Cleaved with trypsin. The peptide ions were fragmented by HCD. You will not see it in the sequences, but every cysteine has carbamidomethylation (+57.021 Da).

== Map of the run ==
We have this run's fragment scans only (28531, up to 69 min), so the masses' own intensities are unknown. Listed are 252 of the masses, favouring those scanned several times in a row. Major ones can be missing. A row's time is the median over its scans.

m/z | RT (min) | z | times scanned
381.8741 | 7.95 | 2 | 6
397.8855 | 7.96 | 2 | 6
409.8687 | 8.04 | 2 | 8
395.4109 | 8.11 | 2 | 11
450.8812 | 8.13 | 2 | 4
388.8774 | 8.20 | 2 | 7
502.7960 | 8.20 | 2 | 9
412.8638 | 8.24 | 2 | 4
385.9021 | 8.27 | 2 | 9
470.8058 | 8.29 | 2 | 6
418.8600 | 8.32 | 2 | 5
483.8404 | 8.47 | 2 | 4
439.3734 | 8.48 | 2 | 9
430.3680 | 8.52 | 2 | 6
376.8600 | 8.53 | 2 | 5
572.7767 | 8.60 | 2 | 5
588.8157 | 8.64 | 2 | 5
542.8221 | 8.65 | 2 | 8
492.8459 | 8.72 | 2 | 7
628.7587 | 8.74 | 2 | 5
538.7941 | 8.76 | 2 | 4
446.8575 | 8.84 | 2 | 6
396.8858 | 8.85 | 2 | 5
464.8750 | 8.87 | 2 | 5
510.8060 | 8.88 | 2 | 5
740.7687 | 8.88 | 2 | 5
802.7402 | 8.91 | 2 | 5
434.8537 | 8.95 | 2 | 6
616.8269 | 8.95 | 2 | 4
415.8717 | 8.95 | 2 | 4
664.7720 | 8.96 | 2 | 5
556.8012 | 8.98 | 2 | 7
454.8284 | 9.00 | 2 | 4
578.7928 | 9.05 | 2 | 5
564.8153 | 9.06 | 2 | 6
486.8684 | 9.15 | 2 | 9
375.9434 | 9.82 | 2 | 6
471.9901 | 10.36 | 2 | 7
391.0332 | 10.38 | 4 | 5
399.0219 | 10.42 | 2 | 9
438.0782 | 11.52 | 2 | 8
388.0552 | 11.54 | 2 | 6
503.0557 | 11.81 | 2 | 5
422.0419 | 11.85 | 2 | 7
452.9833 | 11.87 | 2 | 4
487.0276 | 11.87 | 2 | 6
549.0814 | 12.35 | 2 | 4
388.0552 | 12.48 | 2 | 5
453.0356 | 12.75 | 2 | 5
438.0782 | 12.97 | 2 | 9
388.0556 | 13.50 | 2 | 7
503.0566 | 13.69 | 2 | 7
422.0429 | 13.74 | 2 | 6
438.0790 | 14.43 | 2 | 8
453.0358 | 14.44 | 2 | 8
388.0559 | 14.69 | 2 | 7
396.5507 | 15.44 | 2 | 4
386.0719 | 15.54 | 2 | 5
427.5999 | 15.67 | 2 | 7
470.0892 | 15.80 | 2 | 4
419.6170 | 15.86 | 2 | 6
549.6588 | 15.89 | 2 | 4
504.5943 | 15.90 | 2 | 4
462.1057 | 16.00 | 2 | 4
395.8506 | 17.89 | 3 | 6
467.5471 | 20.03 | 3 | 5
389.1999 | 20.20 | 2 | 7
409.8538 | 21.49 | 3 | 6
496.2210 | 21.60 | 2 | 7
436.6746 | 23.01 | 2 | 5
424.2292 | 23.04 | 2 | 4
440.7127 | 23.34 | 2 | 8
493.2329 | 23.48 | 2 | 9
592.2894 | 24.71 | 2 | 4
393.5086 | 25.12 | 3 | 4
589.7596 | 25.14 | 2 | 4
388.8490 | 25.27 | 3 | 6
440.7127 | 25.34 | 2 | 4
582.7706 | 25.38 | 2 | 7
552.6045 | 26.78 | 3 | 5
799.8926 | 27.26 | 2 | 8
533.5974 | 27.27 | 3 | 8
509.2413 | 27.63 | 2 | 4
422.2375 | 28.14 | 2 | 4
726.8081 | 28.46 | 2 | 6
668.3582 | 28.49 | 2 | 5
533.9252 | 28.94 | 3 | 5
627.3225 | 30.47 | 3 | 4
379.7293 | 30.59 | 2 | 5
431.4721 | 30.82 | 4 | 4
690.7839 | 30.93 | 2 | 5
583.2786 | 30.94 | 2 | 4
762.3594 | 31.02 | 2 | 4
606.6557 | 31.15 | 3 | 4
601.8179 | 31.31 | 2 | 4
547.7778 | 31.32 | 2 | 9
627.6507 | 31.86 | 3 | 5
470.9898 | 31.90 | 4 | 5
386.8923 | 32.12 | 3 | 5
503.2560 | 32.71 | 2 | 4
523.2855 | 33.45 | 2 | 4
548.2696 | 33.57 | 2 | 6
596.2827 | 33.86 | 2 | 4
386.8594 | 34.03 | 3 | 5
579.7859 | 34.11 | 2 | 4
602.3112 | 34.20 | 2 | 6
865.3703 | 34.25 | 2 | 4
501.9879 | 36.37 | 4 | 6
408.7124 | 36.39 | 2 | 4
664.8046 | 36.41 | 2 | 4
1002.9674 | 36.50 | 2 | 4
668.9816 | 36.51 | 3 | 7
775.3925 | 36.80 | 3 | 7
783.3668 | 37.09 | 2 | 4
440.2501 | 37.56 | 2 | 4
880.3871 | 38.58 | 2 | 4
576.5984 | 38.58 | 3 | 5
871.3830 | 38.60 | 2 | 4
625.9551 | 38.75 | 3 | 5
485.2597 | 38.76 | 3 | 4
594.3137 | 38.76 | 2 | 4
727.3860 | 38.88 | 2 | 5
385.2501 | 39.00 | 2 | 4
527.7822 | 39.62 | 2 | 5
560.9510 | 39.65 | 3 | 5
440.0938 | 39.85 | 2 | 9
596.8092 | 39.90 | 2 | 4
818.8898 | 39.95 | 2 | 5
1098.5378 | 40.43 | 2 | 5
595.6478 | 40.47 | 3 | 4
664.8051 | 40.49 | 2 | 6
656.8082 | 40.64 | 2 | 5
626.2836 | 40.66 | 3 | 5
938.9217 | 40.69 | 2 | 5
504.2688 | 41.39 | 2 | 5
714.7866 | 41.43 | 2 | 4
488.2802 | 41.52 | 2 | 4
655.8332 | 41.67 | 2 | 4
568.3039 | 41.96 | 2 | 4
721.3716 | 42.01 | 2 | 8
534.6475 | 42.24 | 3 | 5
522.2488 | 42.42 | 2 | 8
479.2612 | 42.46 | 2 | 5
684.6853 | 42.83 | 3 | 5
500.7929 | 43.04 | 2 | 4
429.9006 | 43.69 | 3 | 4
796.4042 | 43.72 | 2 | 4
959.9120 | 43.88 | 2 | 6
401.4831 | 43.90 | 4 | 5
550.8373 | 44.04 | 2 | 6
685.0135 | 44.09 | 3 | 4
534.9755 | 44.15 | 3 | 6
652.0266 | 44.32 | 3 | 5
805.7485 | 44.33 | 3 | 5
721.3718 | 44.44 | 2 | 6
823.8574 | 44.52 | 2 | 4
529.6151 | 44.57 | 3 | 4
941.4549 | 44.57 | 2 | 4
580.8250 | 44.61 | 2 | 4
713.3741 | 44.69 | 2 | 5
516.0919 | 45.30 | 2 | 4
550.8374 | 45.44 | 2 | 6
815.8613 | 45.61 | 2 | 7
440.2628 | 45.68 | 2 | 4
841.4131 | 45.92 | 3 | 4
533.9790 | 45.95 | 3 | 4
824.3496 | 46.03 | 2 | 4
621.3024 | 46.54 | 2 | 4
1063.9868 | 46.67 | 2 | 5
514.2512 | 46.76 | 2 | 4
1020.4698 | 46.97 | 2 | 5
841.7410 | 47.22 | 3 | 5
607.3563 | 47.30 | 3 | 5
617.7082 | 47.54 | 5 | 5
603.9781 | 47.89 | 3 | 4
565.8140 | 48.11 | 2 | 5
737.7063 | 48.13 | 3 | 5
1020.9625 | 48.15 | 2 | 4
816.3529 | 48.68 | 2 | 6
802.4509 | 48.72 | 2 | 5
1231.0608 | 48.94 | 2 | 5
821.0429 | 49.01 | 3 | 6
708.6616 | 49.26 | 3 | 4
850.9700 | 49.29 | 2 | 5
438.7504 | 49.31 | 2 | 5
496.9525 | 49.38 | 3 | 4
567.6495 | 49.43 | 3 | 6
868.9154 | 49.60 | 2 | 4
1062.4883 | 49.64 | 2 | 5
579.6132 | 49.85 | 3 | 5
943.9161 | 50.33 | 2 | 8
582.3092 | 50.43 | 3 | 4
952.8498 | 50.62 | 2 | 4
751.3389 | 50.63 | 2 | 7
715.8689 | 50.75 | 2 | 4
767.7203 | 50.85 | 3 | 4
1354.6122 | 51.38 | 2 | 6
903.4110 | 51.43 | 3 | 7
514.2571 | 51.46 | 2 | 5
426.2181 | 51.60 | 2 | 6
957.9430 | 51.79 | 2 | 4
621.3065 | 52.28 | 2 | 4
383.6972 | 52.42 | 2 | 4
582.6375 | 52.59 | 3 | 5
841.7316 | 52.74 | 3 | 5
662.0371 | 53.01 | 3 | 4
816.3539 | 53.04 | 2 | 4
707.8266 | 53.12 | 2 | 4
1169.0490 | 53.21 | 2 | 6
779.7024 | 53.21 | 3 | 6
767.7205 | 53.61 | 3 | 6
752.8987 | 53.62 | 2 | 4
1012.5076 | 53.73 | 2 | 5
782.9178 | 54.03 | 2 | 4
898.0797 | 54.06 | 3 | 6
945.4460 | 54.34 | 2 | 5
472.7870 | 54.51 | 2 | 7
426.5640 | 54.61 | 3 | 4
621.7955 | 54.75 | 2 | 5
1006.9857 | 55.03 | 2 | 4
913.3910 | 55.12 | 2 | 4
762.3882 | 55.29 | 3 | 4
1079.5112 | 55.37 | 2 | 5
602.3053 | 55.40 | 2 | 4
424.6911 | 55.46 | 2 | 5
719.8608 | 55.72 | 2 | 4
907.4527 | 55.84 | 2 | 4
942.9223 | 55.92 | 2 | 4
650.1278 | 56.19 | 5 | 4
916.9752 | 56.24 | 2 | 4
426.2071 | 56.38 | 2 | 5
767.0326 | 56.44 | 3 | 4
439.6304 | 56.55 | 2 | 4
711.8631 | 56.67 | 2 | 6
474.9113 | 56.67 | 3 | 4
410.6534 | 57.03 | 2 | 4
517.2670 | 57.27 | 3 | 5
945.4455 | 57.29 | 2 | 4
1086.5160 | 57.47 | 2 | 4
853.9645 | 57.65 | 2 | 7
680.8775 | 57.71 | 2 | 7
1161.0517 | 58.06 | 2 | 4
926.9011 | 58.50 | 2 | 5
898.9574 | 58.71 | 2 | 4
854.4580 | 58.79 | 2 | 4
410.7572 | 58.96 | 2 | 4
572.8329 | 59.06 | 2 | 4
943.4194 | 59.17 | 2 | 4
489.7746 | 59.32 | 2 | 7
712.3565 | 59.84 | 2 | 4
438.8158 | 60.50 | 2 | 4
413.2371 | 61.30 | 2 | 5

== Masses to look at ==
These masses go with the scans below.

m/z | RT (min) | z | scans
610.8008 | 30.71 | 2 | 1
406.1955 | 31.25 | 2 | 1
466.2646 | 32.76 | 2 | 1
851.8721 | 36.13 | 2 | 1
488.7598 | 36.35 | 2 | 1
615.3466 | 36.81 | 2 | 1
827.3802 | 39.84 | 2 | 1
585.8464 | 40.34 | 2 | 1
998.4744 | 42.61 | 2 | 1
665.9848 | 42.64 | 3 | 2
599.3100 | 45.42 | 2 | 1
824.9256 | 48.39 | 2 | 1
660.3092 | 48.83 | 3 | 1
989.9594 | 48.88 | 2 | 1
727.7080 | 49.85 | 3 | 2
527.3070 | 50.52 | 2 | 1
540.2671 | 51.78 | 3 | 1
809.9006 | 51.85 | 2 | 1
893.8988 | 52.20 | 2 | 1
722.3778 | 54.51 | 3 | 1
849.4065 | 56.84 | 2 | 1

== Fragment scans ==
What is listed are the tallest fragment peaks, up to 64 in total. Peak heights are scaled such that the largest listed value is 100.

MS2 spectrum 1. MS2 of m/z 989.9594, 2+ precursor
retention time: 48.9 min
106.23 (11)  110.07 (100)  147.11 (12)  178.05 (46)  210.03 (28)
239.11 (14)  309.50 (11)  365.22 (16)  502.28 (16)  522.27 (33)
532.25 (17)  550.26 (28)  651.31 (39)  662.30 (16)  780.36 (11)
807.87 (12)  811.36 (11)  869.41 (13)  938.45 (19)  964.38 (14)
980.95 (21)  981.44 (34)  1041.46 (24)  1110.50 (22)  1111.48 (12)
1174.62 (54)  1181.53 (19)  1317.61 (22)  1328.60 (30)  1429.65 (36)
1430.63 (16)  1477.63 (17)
Proposed sequence: (-17.03)-QTVTHTFAGDYLCHFAK
Reliability: very high, 99%
Peak assignments: 110.07 [immonium H] | 147.11 [y1] | 239.11 [internal TH] | 365.22 [y3] | 502.28 [y4] | 522.27 [a5] | 532.25 [b5-H2O] | 550.26 [b5] | 651.31 [b6] | 662.30 [y5] | 780.36 [b7-H2O] | 869.41 [b8] | 938.45 [y7] | 980.95 [p-H2O^2] | 981.44 [p-NH3^2] | 1041.46 [b10] | 1110.50 [y9] | 1181.53 [y10] | 1317.61 [b12] | 1328.60 [y11] | 1429.65 [y12] | 1477.63 [b13]

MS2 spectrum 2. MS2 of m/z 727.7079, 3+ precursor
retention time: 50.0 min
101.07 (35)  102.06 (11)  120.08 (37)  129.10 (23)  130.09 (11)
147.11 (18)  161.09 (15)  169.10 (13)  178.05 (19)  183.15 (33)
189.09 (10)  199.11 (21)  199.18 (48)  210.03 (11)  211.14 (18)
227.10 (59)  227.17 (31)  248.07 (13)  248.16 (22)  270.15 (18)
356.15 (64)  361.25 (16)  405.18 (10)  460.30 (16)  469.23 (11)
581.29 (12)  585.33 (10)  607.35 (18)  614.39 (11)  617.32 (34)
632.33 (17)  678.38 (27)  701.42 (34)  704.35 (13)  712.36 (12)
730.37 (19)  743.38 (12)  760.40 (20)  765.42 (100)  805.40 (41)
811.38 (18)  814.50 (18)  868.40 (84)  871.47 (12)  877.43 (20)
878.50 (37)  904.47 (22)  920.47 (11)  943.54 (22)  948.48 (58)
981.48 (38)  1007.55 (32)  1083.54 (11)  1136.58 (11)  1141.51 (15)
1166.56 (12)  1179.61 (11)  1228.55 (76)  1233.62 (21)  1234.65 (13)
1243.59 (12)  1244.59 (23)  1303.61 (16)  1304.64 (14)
Proposed sequence: TSQGDKIFAPEEISAM(+15.99)VLTK
Reliability: very high, 99%
Peak assignments: 101.07 [immonium Q] | 102.06 [immonium E] | 120.08 [immonium F] | 129.10 [y1-H2O] | 130.09 [y1-NH3] | 147.11 [y1] | 161.09 [a2] | 189.09 [b2] | 248.16 [y2] | 356.15 [internal PEE] | 361.25 [y3] | 405.18 [internal SAM(+15.99)V] | 469.23 [internal PEEI] | 607.35 [y5] | 614.39 [y6-CH4SO] | 617.32 [y11^2] | 678.38 [y6] | 701.42 [y7-CH4SO] | 712.36 [b7-H2O] | 730.37 [b7] | 743.38 [b14-H2O^2] | 765.42 [y7] | 814.50 [y8-CH4SO] | 877.43 [b8] | 878.50 [y8] | 904.47 [y16^2] | 943.54 [y9-CH4SO] | 948.48 [b9] | 1007.55 [y9] | 1136.58 [y10] | 1233.62 [y11] | 1303.61 [b12]

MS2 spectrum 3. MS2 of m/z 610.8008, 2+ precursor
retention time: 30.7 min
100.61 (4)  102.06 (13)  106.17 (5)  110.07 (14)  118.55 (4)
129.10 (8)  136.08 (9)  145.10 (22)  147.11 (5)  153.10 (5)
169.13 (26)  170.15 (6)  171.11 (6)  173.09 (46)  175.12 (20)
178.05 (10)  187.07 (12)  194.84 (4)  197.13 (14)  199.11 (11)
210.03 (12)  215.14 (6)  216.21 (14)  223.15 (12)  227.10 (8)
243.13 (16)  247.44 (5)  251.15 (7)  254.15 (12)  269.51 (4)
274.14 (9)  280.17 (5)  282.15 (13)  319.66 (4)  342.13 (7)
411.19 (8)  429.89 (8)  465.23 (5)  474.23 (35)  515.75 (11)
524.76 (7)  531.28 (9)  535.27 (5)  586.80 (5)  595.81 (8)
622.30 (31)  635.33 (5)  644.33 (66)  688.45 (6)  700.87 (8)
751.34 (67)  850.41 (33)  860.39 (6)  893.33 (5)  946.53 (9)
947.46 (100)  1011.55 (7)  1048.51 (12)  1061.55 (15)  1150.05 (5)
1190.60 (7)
Proposed sequence: TATPVESCTVR
Reliability: very high, 99%
Peak assignments: 102.06 [immonium E] | 145.10 [a2] | 169.13 [internal PV-CO] | 171.11 [internal TP-CO] | 173.09 [b2] | 175.12 [y1] | 197.13 [internal PV] | 199.11 [internal TP] | 274.14 [b3] | 465.23 [y8-H2O^2] | 474.23 [y8^2] | 515.75 [y9-H2O^2] | 524.76 [y9^2] | 535.27 [y4] | 622.30 [y5] | 751.34 [y6] | 850.41 [y7] | 947.46 [y8] | 1048.51 [y9]

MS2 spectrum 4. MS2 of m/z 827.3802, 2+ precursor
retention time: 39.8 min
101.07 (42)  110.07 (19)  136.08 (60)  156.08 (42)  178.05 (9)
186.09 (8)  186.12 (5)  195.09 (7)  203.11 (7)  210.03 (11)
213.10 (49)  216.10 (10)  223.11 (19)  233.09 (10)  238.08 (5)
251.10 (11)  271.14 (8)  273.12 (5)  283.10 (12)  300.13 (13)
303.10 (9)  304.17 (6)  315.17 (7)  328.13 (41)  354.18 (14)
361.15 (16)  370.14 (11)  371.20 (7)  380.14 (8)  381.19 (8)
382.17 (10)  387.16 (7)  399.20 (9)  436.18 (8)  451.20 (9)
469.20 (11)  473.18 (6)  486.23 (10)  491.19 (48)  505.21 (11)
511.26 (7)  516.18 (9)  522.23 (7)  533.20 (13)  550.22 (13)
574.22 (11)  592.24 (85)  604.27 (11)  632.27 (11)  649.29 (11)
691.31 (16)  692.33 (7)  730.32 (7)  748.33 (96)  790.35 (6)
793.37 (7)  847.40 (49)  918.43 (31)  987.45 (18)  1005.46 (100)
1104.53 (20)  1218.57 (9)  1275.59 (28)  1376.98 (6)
Proposed sequence: YSQGNVSAVGVTYDGH
Reliability: very high, 99%
Peak assignments: 101.07 [immonium Q] | 110.07 [immonium H] | 136.08 [immonium Y] | 156.08 [y1] | 186.09 [internal QG] | 195.09 [y2-H2O] | 213.10 [y2] | 216.10 [internal SQ] | 223.11 [a2] | 233.09 [b2-H2O] | 251.10 [b2] | 271.14 [internal GNV] | 273.12 [internal SQG] | 300.13 [internal QGN] | 315.17 [internal SAVG] | 328.13 [y3] | 361.15 [b3-H2O] | 380.14 [internal TYD] | 387.16 [internal SQGN] | 399.20 [internal QGNV] | 436.18 [b4] | 473.18 [y4-H2O] | 491.19 [y4] | 522.23 [a5] | 533.20 [b5-NH3] | 550.22 [b5] | 574.22 [y5-H2O] | 592.24 [y5] | 632.27 [b6-NH3] | 649.29 [b6] | 691.31 [y6] | 730.32 [y7-H2O] | 748.33 [y7] | 847.40 [y8] | 918.43 [y9] | 987.45 [y10-H2O] | 1005.46 [y10] | 1104.53 [y11] | 1218.57 [y12] | 1275.59 [y13]

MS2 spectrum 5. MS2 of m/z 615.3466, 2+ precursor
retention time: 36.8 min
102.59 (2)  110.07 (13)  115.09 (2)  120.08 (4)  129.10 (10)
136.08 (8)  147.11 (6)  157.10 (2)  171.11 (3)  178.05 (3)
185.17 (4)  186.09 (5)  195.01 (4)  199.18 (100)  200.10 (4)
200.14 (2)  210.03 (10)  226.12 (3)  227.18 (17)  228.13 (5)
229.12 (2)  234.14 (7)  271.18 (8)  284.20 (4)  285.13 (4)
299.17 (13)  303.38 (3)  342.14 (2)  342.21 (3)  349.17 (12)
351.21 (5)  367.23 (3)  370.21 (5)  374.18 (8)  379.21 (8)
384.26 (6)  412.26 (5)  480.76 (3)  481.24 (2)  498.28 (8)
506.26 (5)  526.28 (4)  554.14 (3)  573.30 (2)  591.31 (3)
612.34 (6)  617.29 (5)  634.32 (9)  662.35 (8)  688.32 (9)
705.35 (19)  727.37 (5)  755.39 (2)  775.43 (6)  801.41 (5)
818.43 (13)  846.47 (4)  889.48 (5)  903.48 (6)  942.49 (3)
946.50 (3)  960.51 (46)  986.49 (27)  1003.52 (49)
Proposed sequence: LIGGALAQR(+0.98)DSK
Reliability: high, 90%
Peak assignments: 129.10 [y1-H2O] | 147.11 [y1] | 171.11 [internal IG] | 186.09 [internal GGA] | 199.18 [a2] | 200.10 [internal AQ] | 227.18 [b2] | 228.13 [internal IGG] | 234.14 [y2] | 284.20 [b3] | 299.17 [internal IGGA] | 349.17 [y3] | 384.26 [a5] | 412.26 [b5] | 506.26 [y4] | 617.29 [y5-NH3] | 634.32 [y5] | 688.32 [y6-NH3] | 705.35 [y6] | 801.41 [y7-NH3] | 818.43 [y7] | 889.48 [y8] | 946.50 [y9] | 986.49 [y10-NH3] | 1003.52 [y10]

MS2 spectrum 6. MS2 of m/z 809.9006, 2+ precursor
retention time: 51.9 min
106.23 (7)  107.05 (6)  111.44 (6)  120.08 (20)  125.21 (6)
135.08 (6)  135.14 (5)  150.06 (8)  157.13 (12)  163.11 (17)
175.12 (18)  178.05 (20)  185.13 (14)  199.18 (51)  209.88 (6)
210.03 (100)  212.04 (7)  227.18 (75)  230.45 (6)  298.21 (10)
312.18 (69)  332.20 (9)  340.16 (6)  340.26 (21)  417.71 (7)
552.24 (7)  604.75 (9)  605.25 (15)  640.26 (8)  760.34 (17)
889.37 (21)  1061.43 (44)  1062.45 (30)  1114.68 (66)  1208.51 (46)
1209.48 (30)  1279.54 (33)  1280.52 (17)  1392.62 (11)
Proposed sequence: LLLAFGDEGFEDHR
Reliability: very high, 99%
Peak assignments: 120.08 [immonium F] | 157.13 [internal LA-CO] | 175.12 [y1] | 185.13 [internal LA] | 199.18 [a2] | 227.18 [b2] | 298.21 [internal LLA] | 312.18 [y2] | 332.20 [internal LAF] | 340.26 [b3] | 604.75 [y10^2] | 640.26 [y11^2] | 760.34 [y6] | 889.37 [y7] | 1061.43 [y9] | 1208.51 [y10] | 1279.54 [y11] | 1392.62 [y12]

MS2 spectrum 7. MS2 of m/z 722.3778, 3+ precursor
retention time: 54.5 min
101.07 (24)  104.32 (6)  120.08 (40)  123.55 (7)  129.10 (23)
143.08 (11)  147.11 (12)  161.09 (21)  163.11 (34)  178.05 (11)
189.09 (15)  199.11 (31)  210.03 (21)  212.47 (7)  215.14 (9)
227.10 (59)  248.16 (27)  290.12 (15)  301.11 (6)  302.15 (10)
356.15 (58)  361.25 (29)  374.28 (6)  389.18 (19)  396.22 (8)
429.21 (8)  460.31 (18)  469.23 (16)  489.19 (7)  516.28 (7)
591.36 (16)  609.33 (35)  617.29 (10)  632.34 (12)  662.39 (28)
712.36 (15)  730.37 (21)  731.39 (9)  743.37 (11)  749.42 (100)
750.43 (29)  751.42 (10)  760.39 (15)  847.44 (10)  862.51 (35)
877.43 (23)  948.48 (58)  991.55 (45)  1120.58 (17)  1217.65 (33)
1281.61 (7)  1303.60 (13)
Against scan 2, this peptide measures about 15.99 Da lighter. Recurring here: that scan's b2, b7, b8, b9, b12, y1, y2 and y3. Shifted by that mass: scan 2's y5 to 591.36, y6 to 662.39, y7 to 749.42, y8 to 862.51, y9 to 991.55.
Proposed sequence: TSQGDKIFAPEEISAMVLTK
Reliability: very high, 99%
Peak assignments: 101.07 [immonium Q] | 120.08 [immonium F] | 129.10 [y1-H2O] | 147.11 [y1] | 161.09 [a2] | 189.09 [b2] | 199.11 [internal PE-CO] | 215.14 [internal LT] | 227.10 [internal PE] | 248.16 [y2] | 290.12 [internal SAM] | 302.15 [internal AMV] | 356.15 [internal PEE] | 361.25 [y3] | 389.18 [internal SAMV] | 429.21 [internal QGDK] | 460.31 [y4] | 469.23 [internal PEEI] | 489.19 [b5] | 591.36 [y5] | 609.33 [y11^2] | 617.29 [b6] | 662.39 [y6] | 712.36 [b7-H2O] | 730.37 [b7] | 743.37 [b14-H2O^2] | 749.42 [y7] | 862.51 [y8] | 877.43 [b8] | 948.48 [b9] | 991.55 [y9] | 1120.58 [y10] | 1217.65 [y11] | 1303.60 [b12]

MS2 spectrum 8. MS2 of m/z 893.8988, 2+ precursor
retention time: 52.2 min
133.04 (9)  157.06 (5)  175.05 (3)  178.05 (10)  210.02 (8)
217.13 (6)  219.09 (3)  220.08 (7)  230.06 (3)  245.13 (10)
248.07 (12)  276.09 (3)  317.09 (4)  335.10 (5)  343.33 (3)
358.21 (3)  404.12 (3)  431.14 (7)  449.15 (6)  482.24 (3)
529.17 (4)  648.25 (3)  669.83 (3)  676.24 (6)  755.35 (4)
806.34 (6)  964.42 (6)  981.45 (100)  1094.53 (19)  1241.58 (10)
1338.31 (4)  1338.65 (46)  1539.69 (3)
Proposed sequence: CSSNPFLPECLGSYR
Reliability: very high, 99%
Peak assignments: 133.04 [a1] | 217.13 [internal PF-CO] | 220.08 [a2] | 230.06 [b2-H2O] | 245.13 [internal PF] | 248.07 [b2] | 317.09 [b3-H2O] | 335.10 [b3] | 358.21 [internal PFL] | 431.14 [b4-H2O] | 449.15 [b4] | 482.24 [y4] | 529.17 [b5-NH3] | 669.83 [y11^2] | 676.24 [b6-NH3] | 755.35 [y6] | 806.34 [b7] | 964.42 [y8-NH3] | 981.45 [y8] | 1094.53 [y9] | 1241.58 [y10] | 1338.65 [y11]

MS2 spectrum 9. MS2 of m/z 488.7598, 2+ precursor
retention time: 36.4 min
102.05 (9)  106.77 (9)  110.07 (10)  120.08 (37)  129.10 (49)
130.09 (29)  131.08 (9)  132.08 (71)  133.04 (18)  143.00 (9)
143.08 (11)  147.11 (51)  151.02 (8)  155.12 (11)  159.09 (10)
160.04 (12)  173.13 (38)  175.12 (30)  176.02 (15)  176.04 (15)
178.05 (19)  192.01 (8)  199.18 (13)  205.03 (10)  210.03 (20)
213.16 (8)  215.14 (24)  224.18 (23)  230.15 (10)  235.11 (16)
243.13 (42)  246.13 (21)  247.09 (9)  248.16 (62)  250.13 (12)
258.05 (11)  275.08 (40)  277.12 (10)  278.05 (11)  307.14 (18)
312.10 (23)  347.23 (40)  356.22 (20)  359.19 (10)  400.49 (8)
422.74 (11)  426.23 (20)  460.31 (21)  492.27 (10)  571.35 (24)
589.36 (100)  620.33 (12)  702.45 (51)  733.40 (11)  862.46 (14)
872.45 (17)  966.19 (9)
Proposed sequence: NCIEIVTK
Reliability: very high, 99%
Peak assignments: 102.05 [immonium E] | 129.10 [y1-H2O] | 130.09 [y1-NH3] | 133.04 [immonium C(cam)] | 147.11 [y1] | 230.15 [y2-H2O] | 247.09 [a2] | 248.16 [y2] | 258.05 [b2-NH3] | 275.08 [b2] | 347.23 [y3] | 356.22 [internal IEI] | 422.74 [y7-H2O^2] | 460.31 [y4] | 571.35 [y5-H2O] | 589.36 [y5] | 702.45 [y6] | 862.46 [y7]

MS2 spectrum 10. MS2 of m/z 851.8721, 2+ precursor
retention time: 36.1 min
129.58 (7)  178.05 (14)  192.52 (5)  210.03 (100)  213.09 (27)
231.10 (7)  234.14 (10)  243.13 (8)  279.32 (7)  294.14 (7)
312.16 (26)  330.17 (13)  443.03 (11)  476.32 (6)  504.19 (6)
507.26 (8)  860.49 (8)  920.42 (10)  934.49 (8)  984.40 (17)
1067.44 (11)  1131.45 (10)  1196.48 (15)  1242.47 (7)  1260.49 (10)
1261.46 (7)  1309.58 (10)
Proposed sequence: ETVIEM(+15.99)SDQM(+15.99)CLSK
Reliability: very high, 99%
Peak assignments: 213.09 [b2-H2O] | 231.10 [b2] | 234.14 [y2] | 243.13 [internal IE] | 312.16 [b3-H2O] | 330.17 [b3] | 507.26 [y4] | 920.42 [y8-CH4SO] | 1131.45 [y9] | 1196.48 [b10] | 1260.49 [y10] | 1309.58 [y11-CH4SO]

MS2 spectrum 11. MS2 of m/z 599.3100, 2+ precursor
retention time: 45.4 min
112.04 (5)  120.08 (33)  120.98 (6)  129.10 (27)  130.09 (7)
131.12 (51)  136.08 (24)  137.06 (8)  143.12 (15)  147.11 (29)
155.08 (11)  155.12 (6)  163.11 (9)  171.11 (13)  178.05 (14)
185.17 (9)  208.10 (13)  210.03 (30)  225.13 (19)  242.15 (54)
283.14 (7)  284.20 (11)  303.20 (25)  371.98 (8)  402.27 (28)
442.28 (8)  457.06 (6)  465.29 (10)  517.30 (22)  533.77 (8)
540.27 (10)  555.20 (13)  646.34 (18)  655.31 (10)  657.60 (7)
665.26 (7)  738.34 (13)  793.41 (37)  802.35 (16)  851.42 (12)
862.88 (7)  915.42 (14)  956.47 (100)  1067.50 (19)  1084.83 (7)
Proposed sequence: IQYFEDVGVK
Reliability: very high, 99%
Peak assignments: 120.08 [immonium F] | 129.10 [y1-H2O] | 130.09 [y1-NH3] | 136.08 [immonium Y] | 147.11 [y1] | 225.13 [b2-NH3] | 242.15 [b2] | 303.20 [y3] | 402.27 [y4] | 517.30 [y5] | 533.77 [y9-H2O^2] | 646.34 [y6] | 793.41 [y7] | 956.47 [y8] | 1067.50 [y9-NH3]

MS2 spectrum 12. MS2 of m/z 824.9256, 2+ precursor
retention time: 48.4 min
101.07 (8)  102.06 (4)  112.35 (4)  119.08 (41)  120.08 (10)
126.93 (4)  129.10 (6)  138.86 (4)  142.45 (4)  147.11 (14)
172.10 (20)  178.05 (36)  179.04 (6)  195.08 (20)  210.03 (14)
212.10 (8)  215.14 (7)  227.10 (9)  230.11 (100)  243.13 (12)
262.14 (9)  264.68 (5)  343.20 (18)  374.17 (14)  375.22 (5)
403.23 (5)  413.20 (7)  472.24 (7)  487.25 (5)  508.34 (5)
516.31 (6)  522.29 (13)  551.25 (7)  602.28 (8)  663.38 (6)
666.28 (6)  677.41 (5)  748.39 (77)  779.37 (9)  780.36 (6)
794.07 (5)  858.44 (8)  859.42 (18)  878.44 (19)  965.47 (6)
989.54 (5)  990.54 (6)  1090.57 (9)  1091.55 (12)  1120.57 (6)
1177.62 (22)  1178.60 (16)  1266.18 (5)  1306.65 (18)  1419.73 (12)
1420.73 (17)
Proposed sequence: TQLESTLQPEFIDK
Reliability: very high, 99%
Peak assignments: 101.07 [immonium Q] | 102.06 [immonium E] | 120.08 [immonium F] | 129.10 [y1-H2O] | 147.11 [y1] | 212.10 [b2-H2O] | 215.14 [internal TL] | 227.10 [internal PE] | 230.11 [b2] | 243.13 [internal LE] | 262.14 [y2] | 343.20 [b3] | 374.17 [internal PEF] | 375.22 [y3] | 472.24 [b4] | 487.25 [internal PEFI] | 522.29 [y4] | 602.28 [internal PEFID] | 748.39 [y6] | 858.44 [y7-H2O] | 859.42 [y7-NH3] | 989.54 [y8] | 990.54 [y8 13C] | 1090.57 [y9] | 1177.62 [y10] | 1306.65 [y11] | 1419.73 [y12] | 1420.73 [y12 13C]

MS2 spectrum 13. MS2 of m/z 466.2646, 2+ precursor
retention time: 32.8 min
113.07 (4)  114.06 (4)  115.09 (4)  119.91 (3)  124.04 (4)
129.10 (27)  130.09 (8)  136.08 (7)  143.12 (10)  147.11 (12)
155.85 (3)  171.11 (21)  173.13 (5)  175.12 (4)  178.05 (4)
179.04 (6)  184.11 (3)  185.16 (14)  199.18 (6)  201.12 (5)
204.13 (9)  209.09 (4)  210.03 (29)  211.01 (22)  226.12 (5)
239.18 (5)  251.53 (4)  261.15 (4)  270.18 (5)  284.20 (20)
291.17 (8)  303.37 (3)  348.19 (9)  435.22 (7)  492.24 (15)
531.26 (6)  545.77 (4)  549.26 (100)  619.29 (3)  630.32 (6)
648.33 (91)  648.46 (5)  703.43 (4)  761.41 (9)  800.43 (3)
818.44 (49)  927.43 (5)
Proposed sequence: IGIVGGSGSGK
Reliability: very high, 99%
Peak assignments: 129.10 [y1-H2O] | 130.09 [y1-NH3] | 143.12 [a2] | 147.11 [y1] | 171.11 [b2] | 204.13 [y2] | 270.18 [internal GIV] | 284.20 [b3] | 291.17 [y3] | 348.19 [y4] | 435.22 [y5] | 492.24 [y6] | 531.26 [y7-H2O] | 549.26 [y7] | 630.32 [y8-H2O] | 648.33 [y8] | 761.41 [y9] | 800.43 [y10-H2O] | 818.44 [y10]

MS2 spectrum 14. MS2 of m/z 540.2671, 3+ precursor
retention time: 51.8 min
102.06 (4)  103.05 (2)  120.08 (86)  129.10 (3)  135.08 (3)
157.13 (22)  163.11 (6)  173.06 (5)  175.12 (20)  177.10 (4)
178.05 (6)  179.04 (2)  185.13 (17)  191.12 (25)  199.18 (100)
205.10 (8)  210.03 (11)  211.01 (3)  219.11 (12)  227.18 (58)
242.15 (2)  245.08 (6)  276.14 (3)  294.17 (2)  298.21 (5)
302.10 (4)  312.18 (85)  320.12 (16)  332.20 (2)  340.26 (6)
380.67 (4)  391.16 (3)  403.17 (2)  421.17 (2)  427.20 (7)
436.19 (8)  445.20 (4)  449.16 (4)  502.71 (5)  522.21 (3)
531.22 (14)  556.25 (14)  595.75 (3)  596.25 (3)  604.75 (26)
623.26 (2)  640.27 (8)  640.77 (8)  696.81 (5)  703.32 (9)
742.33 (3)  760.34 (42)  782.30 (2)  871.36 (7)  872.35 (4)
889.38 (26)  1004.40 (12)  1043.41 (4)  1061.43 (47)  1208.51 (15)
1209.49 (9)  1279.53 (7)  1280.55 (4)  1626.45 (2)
Same neutral mass as scan 6, at another charge and at about the same time. Recurring here: that scan's y2, y6, y7, y9, y10, y10^2, y11 and y11^2.
Proposed sequence: LLLAFGDEGFEDHR
Reliability: very high, 99%
Peak assignments: 102.06 [immonium E] | 120.08 [immonium F] | 157.13 [internal LA-CO] | 173.06 [internal GD] | 175.12 [y1] | 177.10 [internal FG-CO] | 185.13 [internal LA] | 191.12 [internal AF-CO] | 199.18 [a2] | 205.10 [internal FG] | 219.11 [internal AF] | 227.18 [b2] | 245.08 [internal DE] | 276.14 [internal AFG] | 294.17 [y2-H2O] | 298.21 [internal LLA] | 302.10 [internal GDE] | 312.18 [y2] | 320.12 [internal FGD] | 340.26 [b3] | 380.67 [y6^2] | 391.16 [internal AFGD] | 427.20 [y3] | 436.19 [y7-H2O^2] | 445.20 [y7^2] | 449.16 [internal FGDE] | 502.71 [y8^2] | 522.21 [y9-H2O^2] | 531.22 [y9^2] | 556.25 [y4] | 595.75 [y10-H2O^2] | 596.25 [y10-H2O^2 13C] | 604.75 [y10^2] | 640.27 [y11^2] | 640.77 [y11^2 13C] | 696.81 [y12^2] | 703.32 [y5] | 742.33 [y6-H2O] | 760.34 [y6] | 871.36 [y7-H2O] | 872.35 [y7-NH3] | 889.38 [y7] | 1004.40 [y8] | 1061.43 [y9] | 1208.51 [y10] | 1279.53 [y11]

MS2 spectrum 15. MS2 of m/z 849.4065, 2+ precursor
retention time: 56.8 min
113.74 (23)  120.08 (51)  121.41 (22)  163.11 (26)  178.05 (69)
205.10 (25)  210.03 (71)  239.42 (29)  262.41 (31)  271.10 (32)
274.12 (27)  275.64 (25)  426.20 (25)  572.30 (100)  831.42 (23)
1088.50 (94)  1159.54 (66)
Proposed sequence: GFSFVAPCLLNDDNK via the M+1 peak
Reliability: high, 90%
Peak assignments: 120.08 [immonium F] | 205.10 [b2] | 274.12 [b3-H2O] | 831.42 [y7] | 1088.50 [y9] | 1159.54 [y10]

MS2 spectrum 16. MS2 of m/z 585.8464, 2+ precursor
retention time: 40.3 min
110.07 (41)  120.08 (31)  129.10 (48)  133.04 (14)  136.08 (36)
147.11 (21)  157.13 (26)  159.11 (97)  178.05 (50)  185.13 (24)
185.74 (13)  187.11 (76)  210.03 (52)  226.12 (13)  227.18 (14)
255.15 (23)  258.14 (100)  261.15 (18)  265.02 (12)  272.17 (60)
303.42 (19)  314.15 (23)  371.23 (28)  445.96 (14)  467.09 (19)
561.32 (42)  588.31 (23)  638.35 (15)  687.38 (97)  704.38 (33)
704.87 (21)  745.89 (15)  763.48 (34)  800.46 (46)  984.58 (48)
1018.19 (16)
Proposed sequence: SVALIGQQINK
Reliability: very high, 99%
Peak assignments: 129.10 [y1-H2O] | 147.11 [y1] | 157.13 [internal AL-CO] | 159.11 [a2] | 185.13 [internal AL] | 187.11 [b2] | 227.18 [internal LI] | 258.14 [b3] | 261.15 [y2] | 314.15 [internal GQQ] | 371.23 [b4] | 687.38 [y6] | 800.46 [y7] | 984.58 [y9]

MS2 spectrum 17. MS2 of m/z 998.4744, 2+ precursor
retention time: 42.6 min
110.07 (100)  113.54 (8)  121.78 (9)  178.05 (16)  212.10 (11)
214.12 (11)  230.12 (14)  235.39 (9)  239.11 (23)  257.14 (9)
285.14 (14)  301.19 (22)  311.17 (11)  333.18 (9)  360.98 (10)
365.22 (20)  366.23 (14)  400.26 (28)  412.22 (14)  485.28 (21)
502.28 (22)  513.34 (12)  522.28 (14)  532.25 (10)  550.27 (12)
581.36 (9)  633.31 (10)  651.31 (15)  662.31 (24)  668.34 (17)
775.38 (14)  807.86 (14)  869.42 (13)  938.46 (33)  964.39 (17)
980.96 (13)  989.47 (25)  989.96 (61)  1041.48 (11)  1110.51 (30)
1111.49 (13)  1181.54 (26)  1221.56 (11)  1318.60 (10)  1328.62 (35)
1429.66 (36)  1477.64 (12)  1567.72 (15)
Against scan 1, the neutral mass is about 17.03 Da heavier. The peaks in common include scan 1's y3, y4, y5, y7, y9, y10, y11 and y12. Moved by the same mass: scan 1's b6 to 668.34.
Proposed sequence: QTVTHTFAGDYLCHFAK
Reliability: very high, 99%
Peak assignments: 110.07 [immonium H] | 212.10 [b2-H2O] | 230.12 [b2] | 239.11 [internal TH] | 285.14 [internal HF] | 301.19 [a3] | 311.17 [b3-H2O] | 365.22 [y3] | 412.22 [b4-H2O] | 502.28 [y4] | 550.27 [b5-NH3] | 651.31 [b6-NH3] | 662.31 [y5] | 668.34 [b6] | 775.38 [y6] | 807.86 [b14-NH3^2] | 869.42 [b8-NH3] | 938.46 [y7] | 989.47 [p-H2O^2] | 989.96 [p-NH3^2] | 1041.48 [b10-NH3] | 1110.51 [y9] | 1181.54 [y10] | 1221.56 [b11] | 1328.62 [y11] | 1429.66 [y12] | 1477.64 [b13-NH3]

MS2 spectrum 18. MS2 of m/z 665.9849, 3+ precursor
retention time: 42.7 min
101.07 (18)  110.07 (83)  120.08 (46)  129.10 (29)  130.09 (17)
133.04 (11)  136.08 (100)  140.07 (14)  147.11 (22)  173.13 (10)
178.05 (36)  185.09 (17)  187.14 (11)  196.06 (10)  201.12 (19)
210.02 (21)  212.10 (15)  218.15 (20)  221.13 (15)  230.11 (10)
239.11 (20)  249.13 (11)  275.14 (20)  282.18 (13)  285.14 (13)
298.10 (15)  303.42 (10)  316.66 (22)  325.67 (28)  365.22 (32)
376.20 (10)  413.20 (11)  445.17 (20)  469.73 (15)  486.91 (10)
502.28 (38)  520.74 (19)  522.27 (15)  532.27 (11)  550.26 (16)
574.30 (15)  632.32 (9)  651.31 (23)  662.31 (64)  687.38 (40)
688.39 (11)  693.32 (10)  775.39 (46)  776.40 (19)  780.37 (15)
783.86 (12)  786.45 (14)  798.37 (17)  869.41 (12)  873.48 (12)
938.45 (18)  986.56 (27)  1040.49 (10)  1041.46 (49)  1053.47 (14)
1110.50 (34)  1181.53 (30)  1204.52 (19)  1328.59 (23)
The same neutral mass as scan 17, at another charge and at about the same time. Recurring here: that scan's y3, y4, y5, y6, y7, y9, y10 and y11.
Proposed sequence: QTVTHTFAGDYLCHFAK
Reliability: very high, 99%
Peak assignments: 101.07 [a1] | 110.07 [immonium H] | 120.08 [immonium F] | 129.10 [y1-H2O] | 130.09 [y1-NH3] | 133.04 [immonium C(cam)] | 136.08 [immonium Y] | 147.11 [y1] | 201.12 [y2-NH3] | 212.10 [b2-H2O] | 218.15 [y2] | 230.11 [b2] | 239.11 [internal TH] | 275.14 [b5-H2O^2] | 285.14 [internal HF] | 298.10 [internal CH] | 325.67 [b6-H2O^2] | 365.22 [y3] | 413.20 [b4-NH3] | 445.17 [internal CHF] | 469.73 [y7^2] | 502.28 [y4] | 520.74 [b10-H2O^2] | 550.26 [b5-NH3] | 651.31 [b6-NH3] | 662.31 [y5] | 775.39 [y6] | 783.86 [y13^2] | 798.37 [b7-NH3] | 869.41 [b8-NH3] | 938.45 [y7] | 1040.49 [b10-H2O] | 1041.46 [b10-NH3] | 1053.47 [y8] | 1110.50 [y9] | 1181.53 [y10] | 1204.52 [b11-NH3] | 1328.59 [y11]

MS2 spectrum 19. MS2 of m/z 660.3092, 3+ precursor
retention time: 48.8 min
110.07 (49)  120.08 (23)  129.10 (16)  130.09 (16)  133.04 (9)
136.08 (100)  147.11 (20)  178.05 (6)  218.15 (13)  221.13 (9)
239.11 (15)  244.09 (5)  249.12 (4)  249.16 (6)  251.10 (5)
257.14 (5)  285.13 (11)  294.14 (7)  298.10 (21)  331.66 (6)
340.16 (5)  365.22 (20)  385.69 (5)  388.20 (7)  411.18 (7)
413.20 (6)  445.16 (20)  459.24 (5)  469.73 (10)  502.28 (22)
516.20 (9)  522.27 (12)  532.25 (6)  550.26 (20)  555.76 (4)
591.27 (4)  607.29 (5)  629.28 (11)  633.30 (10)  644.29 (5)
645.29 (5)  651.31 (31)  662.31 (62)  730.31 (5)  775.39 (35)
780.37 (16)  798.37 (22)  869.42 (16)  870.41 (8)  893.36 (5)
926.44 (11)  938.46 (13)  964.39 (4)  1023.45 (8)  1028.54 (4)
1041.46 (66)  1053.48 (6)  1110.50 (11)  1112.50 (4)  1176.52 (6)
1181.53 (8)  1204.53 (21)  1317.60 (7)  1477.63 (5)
Same neutral mass as scan 1, at another charge and at about the same time. Shared peaks include that scan's b13, y1, y3, y4, y5, y7, y9 and y10.
Proposed sequence: (-17.03)-QTVTHTFAGDYLCHFAK
Reliability: very high, 99%
Peak assignments: 110.07 [immonium H] | 120.08 [immonium F] | 129.10 [y1-H2O] | 130.09 [y1-NH3] | 133.04 [immonium C(cam)] | 136.08 [immonium Y] | 147.11 [y1] | 218.15 [y2] | 221.13 [internal TF-CO] | 239.11 [internal TH] | 244.09 [internal AGD] | 249.12 [internal TF] | 257.14 [internal HF-CO] | 285.13 [internal HF] | 294.14 [b3-H2O] | 298.10 [internal CH] | 331.66 [y5^2] | 340.16 [internal THT] | 365.22 [y3] | 388.20 [y6^2] | 411.18 [internal LCH] | 413.20 [b4] | 445.16 [internal CHF] | 469.73 [y7^2] | 502.28 [y4] | 516.20 [internal CHFA] | 522.27 [a5] | 532.25 [b5-H2O] | 550.26 [b5] | 555.76 [y9^2] | 591.27 [y10^2] | 633.30 [b6-H2O] | 645.29 [y5-NH3] | 651.31 [b6] | 662.31 [y5] | 730.31 [b13-H2O^2] | 775.39 [y6] | 780.37 [b7-H2O] | 869.42 [b8] | 926.44 [b9] | 938.46 [y7] | 1023.45 [b10-H2O] | 1041.46 [b10] | 1053.48 [y8] | 1110.50 [y9] | 1176.52 [a11] | 1181.53 [y10] | 1204.53 [b11] | 1477.63 [b13]

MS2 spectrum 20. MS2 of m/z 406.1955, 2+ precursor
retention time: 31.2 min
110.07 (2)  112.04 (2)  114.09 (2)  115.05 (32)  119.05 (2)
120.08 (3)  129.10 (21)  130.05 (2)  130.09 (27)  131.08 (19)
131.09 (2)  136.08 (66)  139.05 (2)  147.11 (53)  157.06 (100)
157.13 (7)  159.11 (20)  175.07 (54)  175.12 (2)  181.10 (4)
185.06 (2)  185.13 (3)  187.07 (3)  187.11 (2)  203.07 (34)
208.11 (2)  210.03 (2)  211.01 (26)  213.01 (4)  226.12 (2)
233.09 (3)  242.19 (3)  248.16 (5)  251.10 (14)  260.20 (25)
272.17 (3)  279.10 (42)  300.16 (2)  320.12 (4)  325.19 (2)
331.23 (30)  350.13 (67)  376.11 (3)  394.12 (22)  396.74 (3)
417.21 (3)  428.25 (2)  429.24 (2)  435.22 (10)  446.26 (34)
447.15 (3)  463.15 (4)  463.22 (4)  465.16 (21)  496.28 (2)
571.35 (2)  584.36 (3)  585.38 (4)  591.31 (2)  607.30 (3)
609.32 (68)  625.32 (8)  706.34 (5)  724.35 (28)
Proposed sequence: SDYDAIK
Reliability: very high, 99%
Peak assignments: 129.10 [y1-H2O] | 130.09 [y1-NH3] | 131.09 [y1-NH3 13C] | 136.08 [immonium Y] | 147.11 [y1] | 157.13 [internal AI-CO] | 175.07 [a2] | 185.06 [b2-H2O] | 185.13 [internal AI] | 187.07 [internal DA] | 203.07 [b2] | 242.19 [y2-H2O] | 251.10 [internal DY-CO] | 260.20 [y2] | 279.10 [internal DY] | 300.16 [internal DAI] | 331.23 [y3] | 350.13 [internal YDA] | 394.12 [internal DYD] | 428.25 [y4-H2O] | 429.24 [y4-NH3] | 446.26 [y4] | 463.15 [b4-H2O] | 463.22 [internal YDAI] | 465.16 [internal DYDA] | 591.31 [y5-H2O] | 609.32 [y5] | 706.34 [y6-H2O] | 724.35 [y6]

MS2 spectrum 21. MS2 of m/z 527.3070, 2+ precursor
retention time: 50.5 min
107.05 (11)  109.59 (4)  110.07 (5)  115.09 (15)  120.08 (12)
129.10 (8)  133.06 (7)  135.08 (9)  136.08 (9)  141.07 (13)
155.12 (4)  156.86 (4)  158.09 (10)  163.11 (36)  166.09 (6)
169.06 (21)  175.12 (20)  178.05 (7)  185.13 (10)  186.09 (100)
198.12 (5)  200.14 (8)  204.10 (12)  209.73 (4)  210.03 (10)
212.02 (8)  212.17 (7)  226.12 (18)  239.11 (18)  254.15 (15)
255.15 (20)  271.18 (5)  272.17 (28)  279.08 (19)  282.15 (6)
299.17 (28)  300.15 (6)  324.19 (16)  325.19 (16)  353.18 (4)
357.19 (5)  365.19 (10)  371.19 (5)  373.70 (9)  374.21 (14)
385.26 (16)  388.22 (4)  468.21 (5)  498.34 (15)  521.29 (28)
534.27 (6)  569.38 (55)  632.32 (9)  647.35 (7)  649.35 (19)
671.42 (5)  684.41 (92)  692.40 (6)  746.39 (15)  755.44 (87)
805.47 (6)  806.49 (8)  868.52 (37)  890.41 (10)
Proposed sequence: ANLADALLPR
Reliability: very high, 99%
Peak assignments: 158.09 [a2] | 169.06 [b2-NH3] | 175.12 [y1] | 185.13 [internal LA] | 186.09 [b2] | 255.15 [y2-NH3] | 271.18 [a3] | 272.17 [y2] | 282.15 [b3-NH3] | 299.17 [b3] | 353.18 [b4-NH3] | 371.19 [internal LADA] | 385.26 [y3] | 468.21 [b5-NH3] | 498.34 [y4] | 569.38 [y5] | 684.41 [y6] | 755.44 [y7] | 868.52 [y8]

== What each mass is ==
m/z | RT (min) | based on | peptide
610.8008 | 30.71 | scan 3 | TATPVESCTVR
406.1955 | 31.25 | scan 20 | SDYDAIK
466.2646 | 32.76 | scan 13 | IGIVGGSGSGK
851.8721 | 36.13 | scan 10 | ETVIEM(+15.99)SDQM(+15.99)CLSK
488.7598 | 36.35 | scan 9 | NCIEIVTK
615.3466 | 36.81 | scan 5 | LIGGALAQR(+0.98)DSK
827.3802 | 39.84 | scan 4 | YSQGNVSAVGVTYDGH
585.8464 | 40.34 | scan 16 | SVALIGQQINK
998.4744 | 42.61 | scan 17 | QTVTHTFAGDYLCHFAK
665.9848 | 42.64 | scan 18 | QTVTHTFAGDYLCHFAK
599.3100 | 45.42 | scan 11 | IQYFEDVGVK
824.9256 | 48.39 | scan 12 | TQLESTLQPEFIDK
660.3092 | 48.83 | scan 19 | (-17.03)-QTVTHTFAGDYLCHFAK
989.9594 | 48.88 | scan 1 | (-17.03)-QTVTHTFAGDYLCHFAK
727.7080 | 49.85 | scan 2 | TSQGDKIFAPEEISAM(+15.99)VLTK
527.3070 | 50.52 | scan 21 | ANLADALLPR
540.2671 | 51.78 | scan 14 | LLLAFGDEGFEDHR
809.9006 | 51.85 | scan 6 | LLLAFGDEGFEDHR
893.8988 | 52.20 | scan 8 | CSSNPFLPECLGSYR
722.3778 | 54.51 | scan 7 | TSQGDKIFAPEEISAMVLTK
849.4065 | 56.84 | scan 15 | GFSFVAPCLLNDDNK via the M+1 peak